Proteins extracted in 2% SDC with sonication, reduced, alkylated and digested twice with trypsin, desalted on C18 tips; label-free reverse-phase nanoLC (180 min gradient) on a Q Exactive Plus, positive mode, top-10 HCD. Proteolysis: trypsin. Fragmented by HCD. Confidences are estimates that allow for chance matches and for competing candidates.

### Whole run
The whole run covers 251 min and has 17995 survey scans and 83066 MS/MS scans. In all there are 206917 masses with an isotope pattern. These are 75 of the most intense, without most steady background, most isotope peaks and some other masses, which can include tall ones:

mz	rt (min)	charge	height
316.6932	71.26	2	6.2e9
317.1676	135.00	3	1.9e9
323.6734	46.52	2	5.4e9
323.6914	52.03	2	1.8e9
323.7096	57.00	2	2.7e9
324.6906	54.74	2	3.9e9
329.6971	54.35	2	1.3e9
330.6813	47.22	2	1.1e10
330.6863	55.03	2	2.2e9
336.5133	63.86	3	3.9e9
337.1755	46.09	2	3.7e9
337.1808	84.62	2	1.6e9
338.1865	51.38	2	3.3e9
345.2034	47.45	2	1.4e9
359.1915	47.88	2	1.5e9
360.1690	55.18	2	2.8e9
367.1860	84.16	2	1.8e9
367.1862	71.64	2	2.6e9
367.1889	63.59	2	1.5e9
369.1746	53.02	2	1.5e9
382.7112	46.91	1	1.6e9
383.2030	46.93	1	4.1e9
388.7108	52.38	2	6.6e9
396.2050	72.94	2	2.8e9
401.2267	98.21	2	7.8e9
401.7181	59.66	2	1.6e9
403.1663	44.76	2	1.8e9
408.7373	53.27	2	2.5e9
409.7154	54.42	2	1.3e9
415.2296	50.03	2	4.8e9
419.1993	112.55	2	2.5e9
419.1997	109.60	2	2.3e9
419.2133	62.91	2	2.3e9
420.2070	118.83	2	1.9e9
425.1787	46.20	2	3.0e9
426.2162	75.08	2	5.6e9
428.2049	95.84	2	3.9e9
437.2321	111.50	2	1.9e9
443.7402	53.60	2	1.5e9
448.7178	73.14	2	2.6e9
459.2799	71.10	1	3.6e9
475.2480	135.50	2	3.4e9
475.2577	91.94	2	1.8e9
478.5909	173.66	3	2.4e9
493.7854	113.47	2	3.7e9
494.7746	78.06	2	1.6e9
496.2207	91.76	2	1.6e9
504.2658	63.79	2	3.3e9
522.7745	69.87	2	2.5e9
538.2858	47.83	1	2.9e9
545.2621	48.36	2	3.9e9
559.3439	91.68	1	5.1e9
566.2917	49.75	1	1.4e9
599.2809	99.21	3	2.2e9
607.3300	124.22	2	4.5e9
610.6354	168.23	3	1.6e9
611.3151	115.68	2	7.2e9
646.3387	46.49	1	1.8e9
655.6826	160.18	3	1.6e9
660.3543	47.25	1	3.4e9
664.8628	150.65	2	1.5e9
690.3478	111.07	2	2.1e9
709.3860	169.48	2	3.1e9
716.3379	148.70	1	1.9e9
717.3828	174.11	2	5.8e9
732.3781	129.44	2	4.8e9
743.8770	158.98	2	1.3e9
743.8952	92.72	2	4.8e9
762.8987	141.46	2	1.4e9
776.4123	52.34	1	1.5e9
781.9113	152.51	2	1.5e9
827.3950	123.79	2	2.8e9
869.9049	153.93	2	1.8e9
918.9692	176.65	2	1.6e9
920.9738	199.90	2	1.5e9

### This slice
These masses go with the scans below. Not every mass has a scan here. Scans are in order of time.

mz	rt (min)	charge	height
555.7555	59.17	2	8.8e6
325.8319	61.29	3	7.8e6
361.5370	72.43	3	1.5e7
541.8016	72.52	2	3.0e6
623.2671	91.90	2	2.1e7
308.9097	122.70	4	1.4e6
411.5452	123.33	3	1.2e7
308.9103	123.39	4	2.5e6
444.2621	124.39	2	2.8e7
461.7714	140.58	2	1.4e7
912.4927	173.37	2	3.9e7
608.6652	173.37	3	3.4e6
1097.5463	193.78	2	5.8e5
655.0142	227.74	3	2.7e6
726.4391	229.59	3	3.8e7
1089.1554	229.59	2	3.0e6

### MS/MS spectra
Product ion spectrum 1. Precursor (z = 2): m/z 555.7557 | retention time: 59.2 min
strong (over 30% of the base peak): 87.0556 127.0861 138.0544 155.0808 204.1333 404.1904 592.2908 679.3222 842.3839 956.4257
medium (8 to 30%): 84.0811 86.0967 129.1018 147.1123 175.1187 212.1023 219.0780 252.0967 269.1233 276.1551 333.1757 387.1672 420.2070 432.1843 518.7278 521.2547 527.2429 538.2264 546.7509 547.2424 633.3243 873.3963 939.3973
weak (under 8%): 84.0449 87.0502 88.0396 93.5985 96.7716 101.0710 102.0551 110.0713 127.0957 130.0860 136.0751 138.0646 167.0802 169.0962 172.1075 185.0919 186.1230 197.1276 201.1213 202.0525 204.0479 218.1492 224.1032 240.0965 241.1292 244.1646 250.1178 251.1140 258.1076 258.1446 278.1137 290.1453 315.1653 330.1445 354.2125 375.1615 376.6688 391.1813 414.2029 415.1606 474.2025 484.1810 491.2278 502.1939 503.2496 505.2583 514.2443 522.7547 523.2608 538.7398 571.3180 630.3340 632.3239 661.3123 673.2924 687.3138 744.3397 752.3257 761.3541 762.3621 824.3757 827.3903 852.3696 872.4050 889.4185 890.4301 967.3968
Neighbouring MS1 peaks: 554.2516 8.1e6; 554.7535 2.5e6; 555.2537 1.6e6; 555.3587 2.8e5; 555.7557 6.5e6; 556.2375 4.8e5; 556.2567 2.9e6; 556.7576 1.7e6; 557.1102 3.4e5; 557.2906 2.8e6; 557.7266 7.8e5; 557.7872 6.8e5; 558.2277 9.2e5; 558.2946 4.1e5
Fragment assignments:
- y1, 147.1123
- y2, 204.1333
- y3, 333.1757
- y4, 420.2070
- y5, 521.2547
- y6, 592.2908
- y7, 679.3222
- y8, 842.3839
- y9, 956.4257
- y10²⁺, 527.2429
- b2, 155.0808
- b3, 269.1233
- b4, 432.1843
- y1-H2O, 129.1018
- y1-NH3, 130.0860
- y2-H2O, 186.1230
- y3-H2O, 315.1653
- y7-H2O, 661.3123
- y8-H2O, 824.3757
- y9-NH3, 939.3973
- y10-NH3²⁺, 518.7278
- b3-H2O, 251.1140
- b3-NH3, 252.0967
- b4-NH3, 415.1606
- b5-NH3, 502.1939
- b7-H2O, 673.2924
- a2, 127.0861
- a3, 241.1292
- a4, 404.1904
- parent-H2O²⁺, 546.7509
- parent-NH3²⁺, 547.2424
- int PN, 212.1023
- int NY-CO, 250.1178
- int NY, 278.1137
- int PNY, 375.1615
- imm E-H2O, 84.0449
- imm K-NH3, 84.0811
- imm N, 87.0556
- imm E, 102.0551
- imm Y, 136.0751
Proposed peptide: GPNYSATSEGK
How sure: very high, 99%

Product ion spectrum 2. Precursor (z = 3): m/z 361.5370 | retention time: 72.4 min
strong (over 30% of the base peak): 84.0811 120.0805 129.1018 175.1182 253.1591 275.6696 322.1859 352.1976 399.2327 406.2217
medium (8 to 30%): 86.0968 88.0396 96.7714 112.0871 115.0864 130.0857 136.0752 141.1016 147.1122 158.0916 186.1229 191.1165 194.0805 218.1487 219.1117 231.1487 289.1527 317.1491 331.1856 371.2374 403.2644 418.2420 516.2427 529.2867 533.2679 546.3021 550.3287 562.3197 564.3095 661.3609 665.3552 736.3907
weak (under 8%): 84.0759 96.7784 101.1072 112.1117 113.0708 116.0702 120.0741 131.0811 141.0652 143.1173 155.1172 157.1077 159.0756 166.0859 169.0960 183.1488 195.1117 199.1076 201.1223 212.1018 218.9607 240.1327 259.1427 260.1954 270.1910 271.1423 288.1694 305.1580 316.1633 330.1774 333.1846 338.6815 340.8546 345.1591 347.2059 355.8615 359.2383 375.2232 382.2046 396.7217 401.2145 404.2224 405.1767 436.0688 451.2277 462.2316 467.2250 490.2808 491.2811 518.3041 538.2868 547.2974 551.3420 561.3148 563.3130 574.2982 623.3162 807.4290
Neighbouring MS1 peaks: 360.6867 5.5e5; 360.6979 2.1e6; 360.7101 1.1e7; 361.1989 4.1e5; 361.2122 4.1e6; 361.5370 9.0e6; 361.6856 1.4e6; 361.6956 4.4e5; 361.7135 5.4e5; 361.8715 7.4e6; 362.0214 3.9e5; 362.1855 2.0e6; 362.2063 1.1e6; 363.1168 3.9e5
Fragment assignments:
- y1, 147.1122
- y2, 218.1487
- y3, 403.2644
- y4, 550.3287
- y4²⁺, 275.6696
- y5, 665.3552
- y5²⁺, 333.1846
- y6, 736.3907
- y7, 807.4290
- y7²⁺, 404.2224
- b3, 347.2059
- b4, 418.2420
- b5, 533.2679
- y1-H2O, 129.1018
- y1-NH3, 130.0857
- y2-NH3, 201.1223
- b2-NH3, 259.1427
- b3-NH3, 330.1774
- b4-NH3, 401.2145
- b5-NH3, 516.2427
- a1, 101.1072
- parent-NH3³⁺, 355.8615
- int FAAD, 405.1767
- imm K-NH3, 84.0811
- imm D, 88.0396
- imm F, 120.0805
Proposed peptide: KFAADFK[+57.0215]AK
How sure: high, 90%

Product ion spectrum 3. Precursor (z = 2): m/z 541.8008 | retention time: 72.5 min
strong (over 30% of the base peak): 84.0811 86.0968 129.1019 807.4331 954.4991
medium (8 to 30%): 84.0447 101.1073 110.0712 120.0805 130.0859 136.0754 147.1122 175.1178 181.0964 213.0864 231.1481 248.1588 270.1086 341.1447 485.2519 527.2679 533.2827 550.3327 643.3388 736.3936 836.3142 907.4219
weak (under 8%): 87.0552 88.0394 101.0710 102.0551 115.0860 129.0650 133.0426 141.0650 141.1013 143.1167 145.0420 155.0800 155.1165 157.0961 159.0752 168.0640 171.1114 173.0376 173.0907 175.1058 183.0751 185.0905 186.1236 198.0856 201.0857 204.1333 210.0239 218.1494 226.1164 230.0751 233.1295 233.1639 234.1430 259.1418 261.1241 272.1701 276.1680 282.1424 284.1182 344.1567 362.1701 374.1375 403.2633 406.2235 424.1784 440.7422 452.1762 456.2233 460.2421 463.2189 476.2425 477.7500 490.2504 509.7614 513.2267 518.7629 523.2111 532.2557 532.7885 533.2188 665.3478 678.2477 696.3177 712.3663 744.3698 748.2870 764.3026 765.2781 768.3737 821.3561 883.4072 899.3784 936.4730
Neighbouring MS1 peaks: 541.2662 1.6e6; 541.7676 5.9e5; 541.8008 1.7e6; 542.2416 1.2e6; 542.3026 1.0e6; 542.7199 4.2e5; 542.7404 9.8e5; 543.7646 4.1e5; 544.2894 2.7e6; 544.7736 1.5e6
The same neutral mass as scan 2, at another charge and at about the same time. Shared peaks include that scan's y1, y2, y3, y4, y6 and y7.
Fragment assignments:
- y1, 147.1122
- y2, 218.1494
- y3, 403.2633
- y4, 550.3327
- y6, 736.3936
- y7, 807.4331
- y8, 954.4991
- y8²⁺, 477.7500
- b2, 276.1680
- y1-H2O, 129.1019
- y1-NH3, 130.0859
- b2-NH3, 259.1418
- a1, 101.1073
- parent-H2O²⁺, 532.7885
- parent-NH3²⁺, 533.2827
- imm K-NH3, 84.0811
- imm D, 88.0394
- imm F, 120.0805
Proposed peptide: KFAADFK[+57.0215]AK
How sure: high, 90%

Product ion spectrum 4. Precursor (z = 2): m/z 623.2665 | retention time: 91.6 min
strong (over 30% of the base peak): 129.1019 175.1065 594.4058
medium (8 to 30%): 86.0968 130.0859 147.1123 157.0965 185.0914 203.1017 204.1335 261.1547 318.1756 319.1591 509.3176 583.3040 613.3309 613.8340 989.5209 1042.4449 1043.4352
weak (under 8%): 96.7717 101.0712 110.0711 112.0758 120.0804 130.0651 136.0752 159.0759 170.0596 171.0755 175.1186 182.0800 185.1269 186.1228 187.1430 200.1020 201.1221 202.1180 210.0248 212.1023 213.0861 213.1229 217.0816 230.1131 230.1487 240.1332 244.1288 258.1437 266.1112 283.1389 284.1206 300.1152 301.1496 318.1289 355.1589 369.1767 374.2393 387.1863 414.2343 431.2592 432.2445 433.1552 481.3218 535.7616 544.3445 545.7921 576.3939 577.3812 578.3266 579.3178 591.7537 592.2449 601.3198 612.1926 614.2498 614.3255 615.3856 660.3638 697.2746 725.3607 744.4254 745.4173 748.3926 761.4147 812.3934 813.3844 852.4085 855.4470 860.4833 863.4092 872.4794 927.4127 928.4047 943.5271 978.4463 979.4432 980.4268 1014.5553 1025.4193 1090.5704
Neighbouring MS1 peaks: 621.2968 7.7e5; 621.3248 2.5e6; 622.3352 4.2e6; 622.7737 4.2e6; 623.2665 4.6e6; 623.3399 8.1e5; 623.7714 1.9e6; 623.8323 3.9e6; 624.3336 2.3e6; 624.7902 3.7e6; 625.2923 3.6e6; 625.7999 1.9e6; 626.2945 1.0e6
Fragment assignments: no assignments
Proposed peptide: not identified

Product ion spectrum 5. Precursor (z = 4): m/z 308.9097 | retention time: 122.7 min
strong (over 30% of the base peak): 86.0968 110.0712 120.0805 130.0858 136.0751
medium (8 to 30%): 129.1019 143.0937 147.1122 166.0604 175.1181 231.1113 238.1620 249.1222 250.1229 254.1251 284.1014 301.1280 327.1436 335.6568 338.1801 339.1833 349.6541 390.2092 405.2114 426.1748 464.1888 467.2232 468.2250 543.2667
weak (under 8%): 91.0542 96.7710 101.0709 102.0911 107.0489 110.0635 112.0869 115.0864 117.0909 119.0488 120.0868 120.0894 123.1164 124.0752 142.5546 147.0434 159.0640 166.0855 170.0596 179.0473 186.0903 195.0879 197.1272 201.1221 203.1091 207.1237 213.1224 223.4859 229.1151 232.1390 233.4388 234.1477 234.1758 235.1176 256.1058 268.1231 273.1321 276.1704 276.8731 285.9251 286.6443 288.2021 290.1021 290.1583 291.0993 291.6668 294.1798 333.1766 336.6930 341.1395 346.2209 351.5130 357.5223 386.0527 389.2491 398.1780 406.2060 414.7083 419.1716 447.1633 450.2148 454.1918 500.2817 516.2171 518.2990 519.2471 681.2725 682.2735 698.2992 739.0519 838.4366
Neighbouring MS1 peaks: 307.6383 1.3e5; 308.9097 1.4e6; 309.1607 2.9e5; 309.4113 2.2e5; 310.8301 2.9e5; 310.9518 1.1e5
Fragment assignments:
- y1, 147.1122
- y2, 294.1798
- y5²⁺, 336.6930
- b2, 301.1280
- b3, 464.1888
- b5, 698.2992
- b5²⁺, 349.6541
- b5³⁺, 233.4388
- y1-H2O, 129.1019
- y1-NH3, 130.0858
- y2-H2O, 276.1704
- y3-NH3, 405.2114
- y3-NH3²⁺, 203.1091
- y4-NH3, 518.2990
- a2, 273.1321
- int PH-CO, 207.1237
- int PH, 235.1176
- int HYP, 398.1780
- imm L/I, 86.0968
- imm Q, 101.0709
- imm H, 110.0712
- imm F, 120.0805
- imm Y, 136.0751
Proposed peptide: YHYPHLQFK
How sure: very high, 99%

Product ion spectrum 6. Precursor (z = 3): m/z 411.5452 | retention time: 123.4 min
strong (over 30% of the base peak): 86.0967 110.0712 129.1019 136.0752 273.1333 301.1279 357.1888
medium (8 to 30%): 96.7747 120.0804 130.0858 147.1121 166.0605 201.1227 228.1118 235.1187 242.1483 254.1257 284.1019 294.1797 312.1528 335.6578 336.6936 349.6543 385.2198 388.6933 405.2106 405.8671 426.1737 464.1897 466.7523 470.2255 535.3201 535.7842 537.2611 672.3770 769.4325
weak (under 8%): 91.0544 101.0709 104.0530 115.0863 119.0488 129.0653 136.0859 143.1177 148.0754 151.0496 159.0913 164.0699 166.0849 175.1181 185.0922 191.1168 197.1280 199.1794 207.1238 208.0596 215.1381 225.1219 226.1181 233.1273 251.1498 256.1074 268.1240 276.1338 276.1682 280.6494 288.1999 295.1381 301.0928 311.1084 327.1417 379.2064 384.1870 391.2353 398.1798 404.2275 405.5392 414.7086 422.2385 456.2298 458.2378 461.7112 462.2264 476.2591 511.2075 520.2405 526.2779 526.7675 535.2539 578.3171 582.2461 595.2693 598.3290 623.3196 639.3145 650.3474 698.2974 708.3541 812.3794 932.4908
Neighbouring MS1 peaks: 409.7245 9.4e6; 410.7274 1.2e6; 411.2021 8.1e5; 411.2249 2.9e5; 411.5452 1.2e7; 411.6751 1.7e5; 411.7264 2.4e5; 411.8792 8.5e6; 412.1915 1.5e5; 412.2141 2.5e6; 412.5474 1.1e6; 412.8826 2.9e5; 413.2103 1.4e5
Same neutral mass as scan 5, at another charge. Recurring here: scan 5's b2, b3, b5, b5²⁺, y1, y2 and y5²⁺.
Fragment assignments:
- y1, 147.1121
- y2, 294.1797
- y3, 422.2385
- y4, 535.3201
- y5, 672.3770
- y5²⁺, 336.6936
- y6, 769.4325
- y6²⁺, 385.2198
- y7, 932.4908
- y7²⁺, 466.7523
- y8³⁺, 357.1888
- b2, 301.1279
- b3, 464.1897
- b5, 698.2974
- b5²⁺, 349.6543
- b7²⁺, 470.2255
- y1-H2O, 129.1019
- y1-NH3, 130.0858
- y2-H2O, 276.1682
- y3-H2O, 404.2275
- y3-NH3, 405.2106
- y7-NH3²⁺, 458.2378
- y8-NH3²⁺, 526.7675
- b7-NH3²⁺, 461.7112
- a2, 273.1333
- parent-H2O³⁺, 405.5392
- parent-NH3³⁺, 405.8671
- int PH-CO, 207.1238
- int PH, 235.1187
- int LQ, 242.1483
- int HL, 251.1498
- int QF, 276.1338
- int HLQ, 379.2064
- int HYP, 398.1798
- int PHLQ, 476.2591
- int HLQF, 526.2779
- imm L/I, 86.0967
- imm Q, 101.0709
- imm H, 110.0712
- imm F, 120.0804
- imm Y, 136.0752
Proposed peptide: YHYPHLQFK
How sure: very high, 99%

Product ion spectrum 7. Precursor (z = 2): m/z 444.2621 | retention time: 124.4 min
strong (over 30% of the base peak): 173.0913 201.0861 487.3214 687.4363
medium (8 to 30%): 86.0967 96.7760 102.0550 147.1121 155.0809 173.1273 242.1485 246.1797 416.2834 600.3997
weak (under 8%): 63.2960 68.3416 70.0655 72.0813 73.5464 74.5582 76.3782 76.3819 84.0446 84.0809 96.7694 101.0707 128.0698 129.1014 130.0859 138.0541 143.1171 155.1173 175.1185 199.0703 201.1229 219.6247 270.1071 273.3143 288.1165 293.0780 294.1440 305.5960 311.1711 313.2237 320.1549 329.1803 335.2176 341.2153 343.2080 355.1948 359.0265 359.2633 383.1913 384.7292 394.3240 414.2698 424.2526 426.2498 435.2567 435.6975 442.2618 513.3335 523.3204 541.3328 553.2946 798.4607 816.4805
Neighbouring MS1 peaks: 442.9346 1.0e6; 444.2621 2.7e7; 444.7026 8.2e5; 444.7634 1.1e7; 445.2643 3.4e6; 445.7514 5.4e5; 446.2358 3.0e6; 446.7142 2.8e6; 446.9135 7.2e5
Fragment assignments:
- y1, 147.1121
- y2, 246.1797
- y3, 359.2633
- y4, 416.2834
- y5, 487.3214
- y6, 600.3997
- y7, 687.4363
- y8, 816.4805
- b2, 201.0861
- b3, 288.1165
- y1-H2O, 129.1014
- y1-NH3, 130.0859
- y7-H2O²⁺, 335.2176
- y8-H2O, 798.4607
- b3-H2O, 270.1071
- b4-H2O, 383.1913
- a2, 173.0913
- parent-H2O²⁺, 435.2567
- int SI-CO, 173.1273
- int SI, 201.1229
- int IAG, 242.1485
- int SIAG, 329.1803
- int AGLV, 341.2153
- imm V, 72.0813
- imm E-H2O, 84.0446
- imm K-NH3, 84.0809
- imm L/I, 86.0967
- imm E, 102.0550
Proposed peptide: AESIAGLVK
How sure: very high, 99%

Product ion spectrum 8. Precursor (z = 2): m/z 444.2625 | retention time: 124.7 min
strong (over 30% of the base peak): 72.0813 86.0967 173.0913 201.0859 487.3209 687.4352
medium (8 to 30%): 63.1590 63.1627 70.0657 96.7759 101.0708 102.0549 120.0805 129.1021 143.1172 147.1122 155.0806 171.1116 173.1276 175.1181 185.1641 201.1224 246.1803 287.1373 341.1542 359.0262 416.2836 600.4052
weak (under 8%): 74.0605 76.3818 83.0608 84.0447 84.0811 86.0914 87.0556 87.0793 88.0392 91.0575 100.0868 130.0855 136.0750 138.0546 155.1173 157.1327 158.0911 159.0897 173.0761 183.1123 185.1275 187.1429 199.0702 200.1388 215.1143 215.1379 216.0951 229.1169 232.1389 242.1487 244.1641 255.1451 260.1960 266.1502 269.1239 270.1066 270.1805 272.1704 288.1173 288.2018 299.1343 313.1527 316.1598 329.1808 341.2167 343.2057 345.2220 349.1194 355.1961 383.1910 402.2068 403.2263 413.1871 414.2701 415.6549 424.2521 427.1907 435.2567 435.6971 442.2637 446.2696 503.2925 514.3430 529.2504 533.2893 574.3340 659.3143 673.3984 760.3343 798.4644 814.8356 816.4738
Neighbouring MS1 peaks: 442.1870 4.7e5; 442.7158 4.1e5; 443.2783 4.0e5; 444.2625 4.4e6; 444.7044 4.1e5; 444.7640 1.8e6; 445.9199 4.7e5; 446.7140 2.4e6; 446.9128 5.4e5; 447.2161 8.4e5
The same precursor as scan 7 and at about the same time. The peaks in common include that scan's b3, y1, y2, y4, y5, y6, y7 and y8.
Fragment assignments:
- y1, 147.1122
- y2, 246.1803
- y4, 416.2836
- y5, 487.3209
- y5²⁺, 244.1641
- y6, 600.4052
- y7, 687.4352
- y8, 816.4738
- b2, 201.0859
- b3, 288.1173
- y1-H2O, 129.1021
- y1-NH3, 130.0855
- y8-H2O, 798.4644
- b3-H2O, 270.1066
- b4-H2O, 383.1910
- a2, 173.0913
- parent-H2O²⁺, 435.2567
- int GL-CO, 143.1172
- int IA-CO, 157.1327
- int GL, 171.1116
- int SI-CO, 173.1276
- int SI-H2O, 183.1123
- int IA, 185.1275
- int SI, 201.1224
- int IAG, 242.1487
- int GLV, 270.1805
- int SIAG, 329.1808
- int AGLV, 341.2167
- imm V, 72.0813
- imm E-H2O, 84.0447
- imm K-NH3, 84.0811
- imm L/I, 86.0967
- imm E, 102.0549
Proposed peptide: AESIAGLVK
How sure: very high, 99%

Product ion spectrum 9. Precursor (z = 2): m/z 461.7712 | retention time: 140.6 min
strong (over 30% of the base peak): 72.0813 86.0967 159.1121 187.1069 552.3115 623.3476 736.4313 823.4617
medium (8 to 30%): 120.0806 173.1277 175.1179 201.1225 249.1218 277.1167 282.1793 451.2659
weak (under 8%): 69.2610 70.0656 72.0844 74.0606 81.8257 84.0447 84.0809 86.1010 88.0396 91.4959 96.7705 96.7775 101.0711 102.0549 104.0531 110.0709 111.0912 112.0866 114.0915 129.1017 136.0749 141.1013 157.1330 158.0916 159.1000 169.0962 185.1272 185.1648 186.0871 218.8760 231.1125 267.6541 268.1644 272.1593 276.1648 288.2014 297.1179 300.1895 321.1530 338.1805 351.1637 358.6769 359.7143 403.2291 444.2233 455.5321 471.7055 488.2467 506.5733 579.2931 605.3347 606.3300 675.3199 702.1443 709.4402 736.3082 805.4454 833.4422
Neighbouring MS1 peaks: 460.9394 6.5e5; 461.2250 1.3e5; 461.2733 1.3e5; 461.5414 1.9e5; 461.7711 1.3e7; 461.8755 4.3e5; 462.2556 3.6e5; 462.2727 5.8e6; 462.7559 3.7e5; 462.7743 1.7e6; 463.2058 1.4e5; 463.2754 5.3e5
Fragment assignments:
- y1, 175.1179
- y2, 338.1805
- y3, 451.2659
- y4, 552.3115
- y5, 623.3476
- y6, 736.4313
- y7, 823.4617
- b2, 187.1069
- b3, 300.1895
- y1-NH3, 158.0916
- y2-NH3, 321.1530
- y4-H2O²⁺, 267.6541
- y5-H2O, 605.3347
- y6-H2O²⁺, 359.7143
- y7-H2O, 805.4454
- y7-H2O²⁺, 403.2291
- b2-H2O, 169.0962
- b3-H2O, 282.1793
- a2, 159.1121
- int LA-CO, 157.1330
- int SL-CO, 173.1277
- int LA, 185.1272
- int SL, 201.1225
- int SLA, 272.1593
- imm V, 72.0813
- imm T, 74.0606
- imm L/I, 86.0967
- imm R-NH3, 112.0866
- imm Y, 136.0749
Proposed peptide: VSLATIYR
How sure: very high, 99%

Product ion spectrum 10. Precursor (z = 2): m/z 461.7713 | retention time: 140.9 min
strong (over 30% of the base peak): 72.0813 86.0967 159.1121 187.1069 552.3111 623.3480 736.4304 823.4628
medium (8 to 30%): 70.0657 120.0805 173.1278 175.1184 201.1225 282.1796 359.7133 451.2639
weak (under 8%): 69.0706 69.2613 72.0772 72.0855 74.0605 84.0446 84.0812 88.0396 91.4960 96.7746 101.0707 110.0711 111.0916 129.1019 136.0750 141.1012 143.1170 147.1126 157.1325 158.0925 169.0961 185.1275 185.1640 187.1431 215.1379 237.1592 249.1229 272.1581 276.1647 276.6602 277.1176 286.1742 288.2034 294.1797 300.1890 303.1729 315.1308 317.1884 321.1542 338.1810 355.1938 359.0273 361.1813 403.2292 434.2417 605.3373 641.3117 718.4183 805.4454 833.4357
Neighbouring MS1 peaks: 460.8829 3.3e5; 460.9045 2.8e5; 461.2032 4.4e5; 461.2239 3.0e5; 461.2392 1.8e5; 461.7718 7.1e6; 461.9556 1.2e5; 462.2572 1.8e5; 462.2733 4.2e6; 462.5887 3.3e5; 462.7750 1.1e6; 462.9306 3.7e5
Same precursor as scan 9 and at about the same time. Recurring here: that scan's b3, y1, y2, y3, y4, y5, y6 and y7.
Fragment assignments:
- y1, 175.1184
- y2, 338.1810
- y3, 451.2639
- y4, 552.3111
- y4²⁺, 276.6602
- y5, 623.3480
- y6, 736.4304
- y7, 823.4628
- b2, 187.1069
- b3, 300.1890
- y1-NH3, 158.0925
- y2-NH3, 321.1542
- y3-NH3, 434.2417
- y5-H2O, 605.3373
- y5-H2O²⁺, 303.1729
- y6-H2O, 718.4183
- y6-H2O²⁺, 359.7133
- y7-H2O, 805.4454
- y7-H2O²⁺, 403.2292
- b2-H2O, 169.0961
- b3-H2O, 282.1796
- a2, 159.1121
- int LA-CO, 157.1325
- int SL-CO, 173.1278
- int LA, 185.1275
- int TI-CO, 187.1431
- int SL, 201.1225
- int TI, 215.1379
- int SLA, 272.1581
- int LAT, 286.1742
- imm V, 72.0813
- imm T, 74.0605
- imm L/I, 86.0967
- imm Y, 136.0750
Proposed peptide: VSLATIYR
How sure: very high, 99%

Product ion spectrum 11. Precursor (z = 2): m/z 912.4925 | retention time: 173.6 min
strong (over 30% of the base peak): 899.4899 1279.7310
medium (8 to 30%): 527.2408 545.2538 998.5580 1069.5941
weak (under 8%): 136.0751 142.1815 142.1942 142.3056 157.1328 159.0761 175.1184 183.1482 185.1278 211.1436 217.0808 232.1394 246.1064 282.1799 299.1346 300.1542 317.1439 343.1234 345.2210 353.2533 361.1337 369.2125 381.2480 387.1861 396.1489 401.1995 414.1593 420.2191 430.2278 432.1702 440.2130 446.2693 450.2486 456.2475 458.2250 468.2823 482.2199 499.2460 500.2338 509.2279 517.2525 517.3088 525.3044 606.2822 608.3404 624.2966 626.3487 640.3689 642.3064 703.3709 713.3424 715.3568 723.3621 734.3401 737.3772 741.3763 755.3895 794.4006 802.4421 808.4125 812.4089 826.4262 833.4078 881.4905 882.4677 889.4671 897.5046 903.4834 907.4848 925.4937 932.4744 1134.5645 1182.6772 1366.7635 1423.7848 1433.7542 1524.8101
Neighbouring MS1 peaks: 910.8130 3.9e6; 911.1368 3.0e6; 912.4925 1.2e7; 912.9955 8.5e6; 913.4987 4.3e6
Fragment assignments:
- y1, 175.1184
- y2, 232.1394
- y3, 345.2210
- y4, 446.2693
- y5, 517.3088
- y7, 703.3709
- y8, 802.4421
- y9, 899.4899
- y9²⁺, 450.2486
- y10, 998.5580
- y11, 1069.5941
- y12, 1182.6772
- y13, 1279.7310
- y13²⁺, 640.3689
- y14, 1366.7635
- y15, 1423.7848
- b2, 185.1278
- b3, 300.1542
- b4, 401.1995
- b5, 458.2250
- b6, 545.2538
- b7, 642.3064
- b8, 755.3895
- b9, 826.4262
- b10, 925.4937
- y9-NH3, 882.4677
- b5-H2O, 440.2130
- b6-H2O, 527.2408
- b7-H2O, 624.2966
- b8-H2O, 737.3772
- b9-H2O, 808.4125
- b10-H2O, 907.4848
- a2, 157.1328
- a5, 430.2278
- a10, 897.5046
- parent-H2O²⁺, 903.4834
- int TG, 159.0761
- int PI-CO, 183.1482
- int PI, 211.1436
- int DT, 217.0808
- int TGS, 246.1064
- int PIA, 282.1799
- int DTGS, 361.1337
- int SPIA, 369.2125
- int PIAV, 381.2480
- int LDTG, 387.1861
Proposed peptide: ALDTGSPIAVPVGEATLGR
How sure: very high, 99%

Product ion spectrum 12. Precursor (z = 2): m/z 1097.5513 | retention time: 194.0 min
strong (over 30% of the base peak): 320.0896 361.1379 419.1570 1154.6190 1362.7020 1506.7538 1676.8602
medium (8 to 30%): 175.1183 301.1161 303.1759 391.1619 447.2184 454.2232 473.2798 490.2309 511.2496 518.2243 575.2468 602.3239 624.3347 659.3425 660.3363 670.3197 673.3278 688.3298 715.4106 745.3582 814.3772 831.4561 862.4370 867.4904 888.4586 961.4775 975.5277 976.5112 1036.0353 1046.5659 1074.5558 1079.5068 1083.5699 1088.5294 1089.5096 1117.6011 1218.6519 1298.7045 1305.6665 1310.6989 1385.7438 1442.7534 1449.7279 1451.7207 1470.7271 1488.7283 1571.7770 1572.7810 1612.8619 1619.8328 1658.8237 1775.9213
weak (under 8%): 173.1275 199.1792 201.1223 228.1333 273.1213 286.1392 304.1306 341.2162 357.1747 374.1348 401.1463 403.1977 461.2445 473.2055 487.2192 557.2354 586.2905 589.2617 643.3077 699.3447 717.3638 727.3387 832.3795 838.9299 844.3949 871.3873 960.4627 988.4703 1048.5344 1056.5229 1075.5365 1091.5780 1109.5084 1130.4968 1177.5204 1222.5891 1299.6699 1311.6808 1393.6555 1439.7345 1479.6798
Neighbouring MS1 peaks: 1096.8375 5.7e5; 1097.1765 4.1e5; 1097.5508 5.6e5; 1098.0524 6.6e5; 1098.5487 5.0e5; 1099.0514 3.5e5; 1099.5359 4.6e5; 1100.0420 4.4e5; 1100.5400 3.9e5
Fragment assignments:
- y1, 175.1183
- y3, 303.1759
- y5, 473.2798
- y6, 602.3239
- y7, 715.4106
- y8, 862.4370
- y9, 975.5277
- y10, 1046.5659
- y11, 1117.6011
- y12, 1218.6519
- y13, 1305.6665
- y14, 1362.7020
- y15, 1449.7279
- y16, 1506.7538
- y17, 1619.8328
- y18, 1676.8602
- y18²⁺, 838.9299
- y19, 1775.9213
- y19²⁺, 888.4586
- b3, 320.0896
- b4, 419.1570
- b5, 518.2243
- b6, 575.2468
- b7, 688.3298
- b8, 745.3582
- b9, 832.3795
- b16, 1479.6798
- y14-CH4SO, 1298.7045
- y16-CH4SO, 1442.7534
- y16-H2O, 1488.7283
- y18-CH4SO, 1612.8619
- y18-H2O, 1658.8237
- b4-H2O, 401.1463
- b6-CH4SO, 511.2496
- b6-H2O, 557.2354
- b7-CH4SO, 624.3347
- b7-H2O, 670.3197
- b8-H2O, 727.3387
- b9-H2O, 814.3772
- b10-H2O, 871.3873
- b13-H2O, 1130.4968
- a4, 391.1619
- a5, 490.2309
- a7, 660.3363
- parent-H2O²⁺, 1088.5294
- int GLG, 228.1333
- int GM[+15.9949]V, 304.1306
- int EGLG, 357.1747
- int GM[+15.9949]VV, 403.1977
Proposed peptide: DGM[+15.9949]VVGLGSGSTAALM[+15.9949]IEGLGAR
How sure: high, 90%

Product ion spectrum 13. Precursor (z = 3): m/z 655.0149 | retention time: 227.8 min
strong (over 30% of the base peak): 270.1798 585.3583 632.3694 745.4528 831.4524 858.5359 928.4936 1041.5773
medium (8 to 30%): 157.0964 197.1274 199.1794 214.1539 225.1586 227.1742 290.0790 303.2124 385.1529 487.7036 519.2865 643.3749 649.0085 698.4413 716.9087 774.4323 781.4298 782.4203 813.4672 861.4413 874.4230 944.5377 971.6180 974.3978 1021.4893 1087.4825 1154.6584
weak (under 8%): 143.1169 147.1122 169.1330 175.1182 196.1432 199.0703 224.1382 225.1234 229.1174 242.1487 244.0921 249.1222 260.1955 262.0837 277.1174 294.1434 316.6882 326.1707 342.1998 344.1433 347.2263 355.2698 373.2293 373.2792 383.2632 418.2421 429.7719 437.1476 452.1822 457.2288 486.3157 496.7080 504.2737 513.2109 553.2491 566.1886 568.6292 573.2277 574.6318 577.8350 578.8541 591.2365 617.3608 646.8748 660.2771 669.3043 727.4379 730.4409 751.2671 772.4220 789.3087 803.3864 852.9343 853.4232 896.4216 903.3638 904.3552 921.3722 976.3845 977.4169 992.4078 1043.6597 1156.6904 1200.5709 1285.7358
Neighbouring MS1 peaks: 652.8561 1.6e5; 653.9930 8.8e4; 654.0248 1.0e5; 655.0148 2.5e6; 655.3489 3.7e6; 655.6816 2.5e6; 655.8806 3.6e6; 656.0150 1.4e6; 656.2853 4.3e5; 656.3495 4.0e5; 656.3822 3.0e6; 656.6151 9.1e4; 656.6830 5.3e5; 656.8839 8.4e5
Fragment assignments:
- y1, 147.1122
- y2, 303.2124
- y3, 418.2421
- y4, 519.2865
- y5, 632.3694
- y5²⁺, 316.6882
- y6, 745.4528
- y6²⁺, 373.2293
- y7, 858.5359
- y7²⁺, 429.7719
- y8, 971.6180
- y8²⁺, 486.3157
- y10, 1156.6904
- y10²⁺, 578.8541
- y11, 1285.7358
- y11²⁺, 643.3749
- y12²⁺, 716.9087
- y13²⁺, 781.4298
- y14²⁺, 861.4413
- y14³⁺, 574.6318
- b2, 242.1487
- b7, 921.3722
- b8, 992.4078
- y6-H2O, 727.4379
- y13-H2O²⁺, 772.4220
- y14-NH3²⁺, 852.9343
- b2-H2O, 224.1382
- b2-NH3, 225.1234
- b3-NH3, 385.1529
- b4-H2O, 513.2109
- b5-H2O, 660.2771
- b7-H2O, 903.3638
- b8-H2O, 974.3978
- b9-H2O, 1087.4825
- b10-H2O, 1200.5709
- a2, 214.1539
- parent-H2O³⁺, 649.0085
- int C[+57.0215]EF, 437.1476
- int C[+57.0215]EFE, 566.1886
Proposed peptide: QIC[+57.0215]EFENALLLLTDRK
How sure: very high, 99%

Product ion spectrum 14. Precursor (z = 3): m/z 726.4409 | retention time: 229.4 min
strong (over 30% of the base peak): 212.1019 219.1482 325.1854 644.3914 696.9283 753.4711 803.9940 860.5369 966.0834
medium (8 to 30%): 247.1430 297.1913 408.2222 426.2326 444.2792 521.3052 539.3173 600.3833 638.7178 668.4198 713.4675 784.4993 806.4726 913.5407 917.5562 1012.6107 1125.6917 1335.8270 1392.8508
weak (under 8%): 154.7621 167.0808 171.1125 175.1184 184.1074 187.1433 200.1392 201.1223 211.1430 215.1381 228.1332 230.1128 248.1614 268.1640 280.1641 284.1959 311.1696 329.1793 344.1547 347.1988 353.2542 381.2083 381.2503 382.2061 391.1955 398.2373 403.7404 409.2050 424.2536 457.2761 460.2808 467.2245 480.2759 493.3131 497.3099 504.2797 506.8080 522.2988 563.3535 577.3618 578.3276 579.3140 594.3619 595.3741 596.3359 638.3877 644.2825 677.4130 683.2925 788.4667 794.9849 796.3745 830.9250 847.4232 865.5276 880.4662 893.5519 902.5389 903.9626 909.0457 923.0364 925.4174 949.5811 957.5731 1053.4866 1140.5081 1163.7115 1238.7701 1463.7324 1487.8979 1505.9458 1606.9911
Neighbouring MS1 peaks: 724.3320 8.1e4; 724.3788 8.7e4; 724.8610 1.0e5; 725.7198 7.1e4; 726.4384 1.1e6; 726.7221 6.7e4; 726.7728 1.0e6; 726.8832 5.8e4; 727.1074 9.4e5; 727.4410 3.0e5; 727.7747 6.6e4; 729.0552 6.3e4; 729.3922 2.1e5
Fragment assignments:
- y2, 248.1614
- y8, 913.5407
- y8²⁺, 457.2761
- y9, 1012.6107
- y9²⁺, 506.8080
- y10, 1125.6917
- y10²⁺, 563.3535
- y11, 1238.7701
- y12, 1335.8270
- y12²⁺, 668.4198
- y13, 1392.8508
- y13²⁺, 696.9283
- y14, 1505.9458
- y14²⁺, 753.4711
- y15, 1606.9911
- y15²⁺, 803.9940
- y16²⁺, 860.5369
- y17²⁺, 917.5562
- y18²⁺, 966.0834
- y18³⁺, 644.3914
- y19³⁺, 677.4130
- b2, 247.1430
- y15-H2O²⁺, 794.9849
- y18-NH3²⁺, 957.5731
- a2, 219.1482
- int IG, 171.1125
- int PN-CO, 184.1074
- int IT-CO, 187.1433
- int NI-CO, 200.1392
- int PL, 211.1430
- int PN, 212.1019
- int IT, 215.1381
- int NI, 228.1332
- int IGP, 268.1640
- int VPN, 311.1696
- int PNI, 325.1854
- int NIT, 329.1793
- int IGPL, 381.2503
- int VPNI, 424.2536
- int PNIT, 426.2326
- int PNITI, 539.3173
- int PNITIG, 596.3359
Proposed peptide: FVPNITIGPLIVDAIRPLTK
How sure: very high, 99%

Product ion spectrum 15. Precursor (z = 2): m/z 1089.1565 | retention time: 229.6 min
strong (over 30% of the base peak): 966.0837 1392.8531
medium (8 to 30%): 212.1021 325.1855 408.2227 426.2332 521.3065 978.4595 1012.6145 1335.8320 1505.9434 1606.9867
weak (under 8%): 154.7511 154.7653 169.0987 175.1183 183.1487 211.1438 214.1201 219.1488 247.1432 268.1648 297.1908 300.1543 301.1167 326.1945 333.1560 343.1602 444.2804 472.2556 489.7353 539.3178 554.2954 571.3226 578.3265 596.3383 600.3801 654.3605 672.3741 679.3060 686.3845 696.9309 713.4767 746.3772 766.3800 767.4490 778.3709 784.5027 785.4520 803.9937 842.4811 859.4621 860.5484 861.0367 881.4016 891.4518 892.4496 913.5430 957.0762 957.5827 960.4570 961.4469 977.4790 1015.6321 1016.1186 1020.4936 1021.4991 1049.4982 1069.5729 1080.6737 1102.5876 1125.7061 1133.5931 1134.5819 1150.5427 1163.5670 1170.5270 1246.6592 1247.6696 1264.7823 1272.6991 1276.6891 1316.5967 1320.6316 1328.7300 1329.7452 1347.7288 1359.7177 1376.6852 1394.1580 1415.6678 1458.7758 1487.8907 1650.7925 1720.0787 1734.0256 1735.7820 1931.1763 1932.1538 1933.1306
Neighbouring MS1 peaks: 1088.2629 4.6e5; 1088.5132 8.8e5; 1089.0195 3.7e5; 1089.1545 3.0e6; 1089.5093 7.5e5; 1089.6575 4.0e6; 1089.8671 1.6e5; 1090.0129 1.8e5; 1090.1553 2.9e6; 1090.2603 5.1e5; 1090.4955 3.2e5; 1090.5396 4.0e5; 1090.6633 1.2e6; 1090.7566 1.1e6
The same neutral mass as scan 14, at another charge and at about the same time. Recurring here: scan 14's y12, y13, y13²⁺, y14, y15, y15²⁺, y16²⁺ and y18²⁺.
Fragment assignments:
- y8, 913.5430
- y9, 1012.6145
- y10, 1125.7061
- y12, 1335.8320
- y13, 1392.8531
- y13²⁺, 696.9309
- y14, 1505.9434
- y15, 1606.9867
- y15²⁺, 803.9937
- y16, 1720.0787
- y16²⁺, 860.5484
- y18, 1931.1763
- y18²⁺, 966.0837
- y19²⁺, 1015.6321
- b2, 247.1432
- b5, 571.3226
- b6, 672.3741
- b7, 785.4520
- b8, 842.4811
- b12, 1264.7823
- b19²⁺, 1016.1186
- y18-NH3²⁺, 957.5827
- b5-NH3, 554.2954
- b6-H2O, 654.3605
- b7-H2O, 767.4490
- b18-NH3²⁺, 957.0762
- a2, 219.1488
- int PL-CO, 183.1487
- int PL, 211.1438
- int PN, 212.1021
- int IGP, 268.1648
- int DAI, 300.1543
- int PNI, 325.1855
- int PNIT, 426.2332
- int PNITI, 539.3178
- int PNITIG, 596.3383
Proposed peptide: FVPNITIGPLIVDAIRPLTK
How sure: very high, 99%

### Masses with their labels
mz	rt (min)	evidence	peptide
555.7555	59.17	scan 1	GPNYSATSEGK
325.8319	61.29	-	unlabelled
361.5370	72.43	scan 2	KFAADFK[+57.0215]AK
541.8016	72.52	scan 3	KFAADFK[+57.0215]AK
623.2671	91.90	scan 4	unlabelled
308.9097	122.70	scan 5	YHYPHLQFK
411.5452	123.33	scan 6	YHYPHLQFK
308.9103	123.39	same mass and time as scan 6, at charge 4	YHYPHLQFK
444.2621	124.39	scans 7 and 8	AESIAGLVK
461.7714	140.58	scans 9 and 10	VSLATIYR
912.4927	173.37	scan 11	ALDTGSPIAVPVGEATLGR
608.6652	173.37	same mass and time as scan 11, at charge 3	ALDTGSPIAVPVGEATLGR
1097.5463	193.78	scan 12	DGM[+15.9949]VVGLGSGSTAALM[+15.9949]IEGLGAR
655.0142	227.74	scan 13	QIC[+57.0215]EFENALLLLTDRK
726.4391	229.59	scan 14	FVPNITIGPLIVDAIRPLTK
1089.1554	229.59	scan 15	FVPNITIGPLIVDAIRPLTK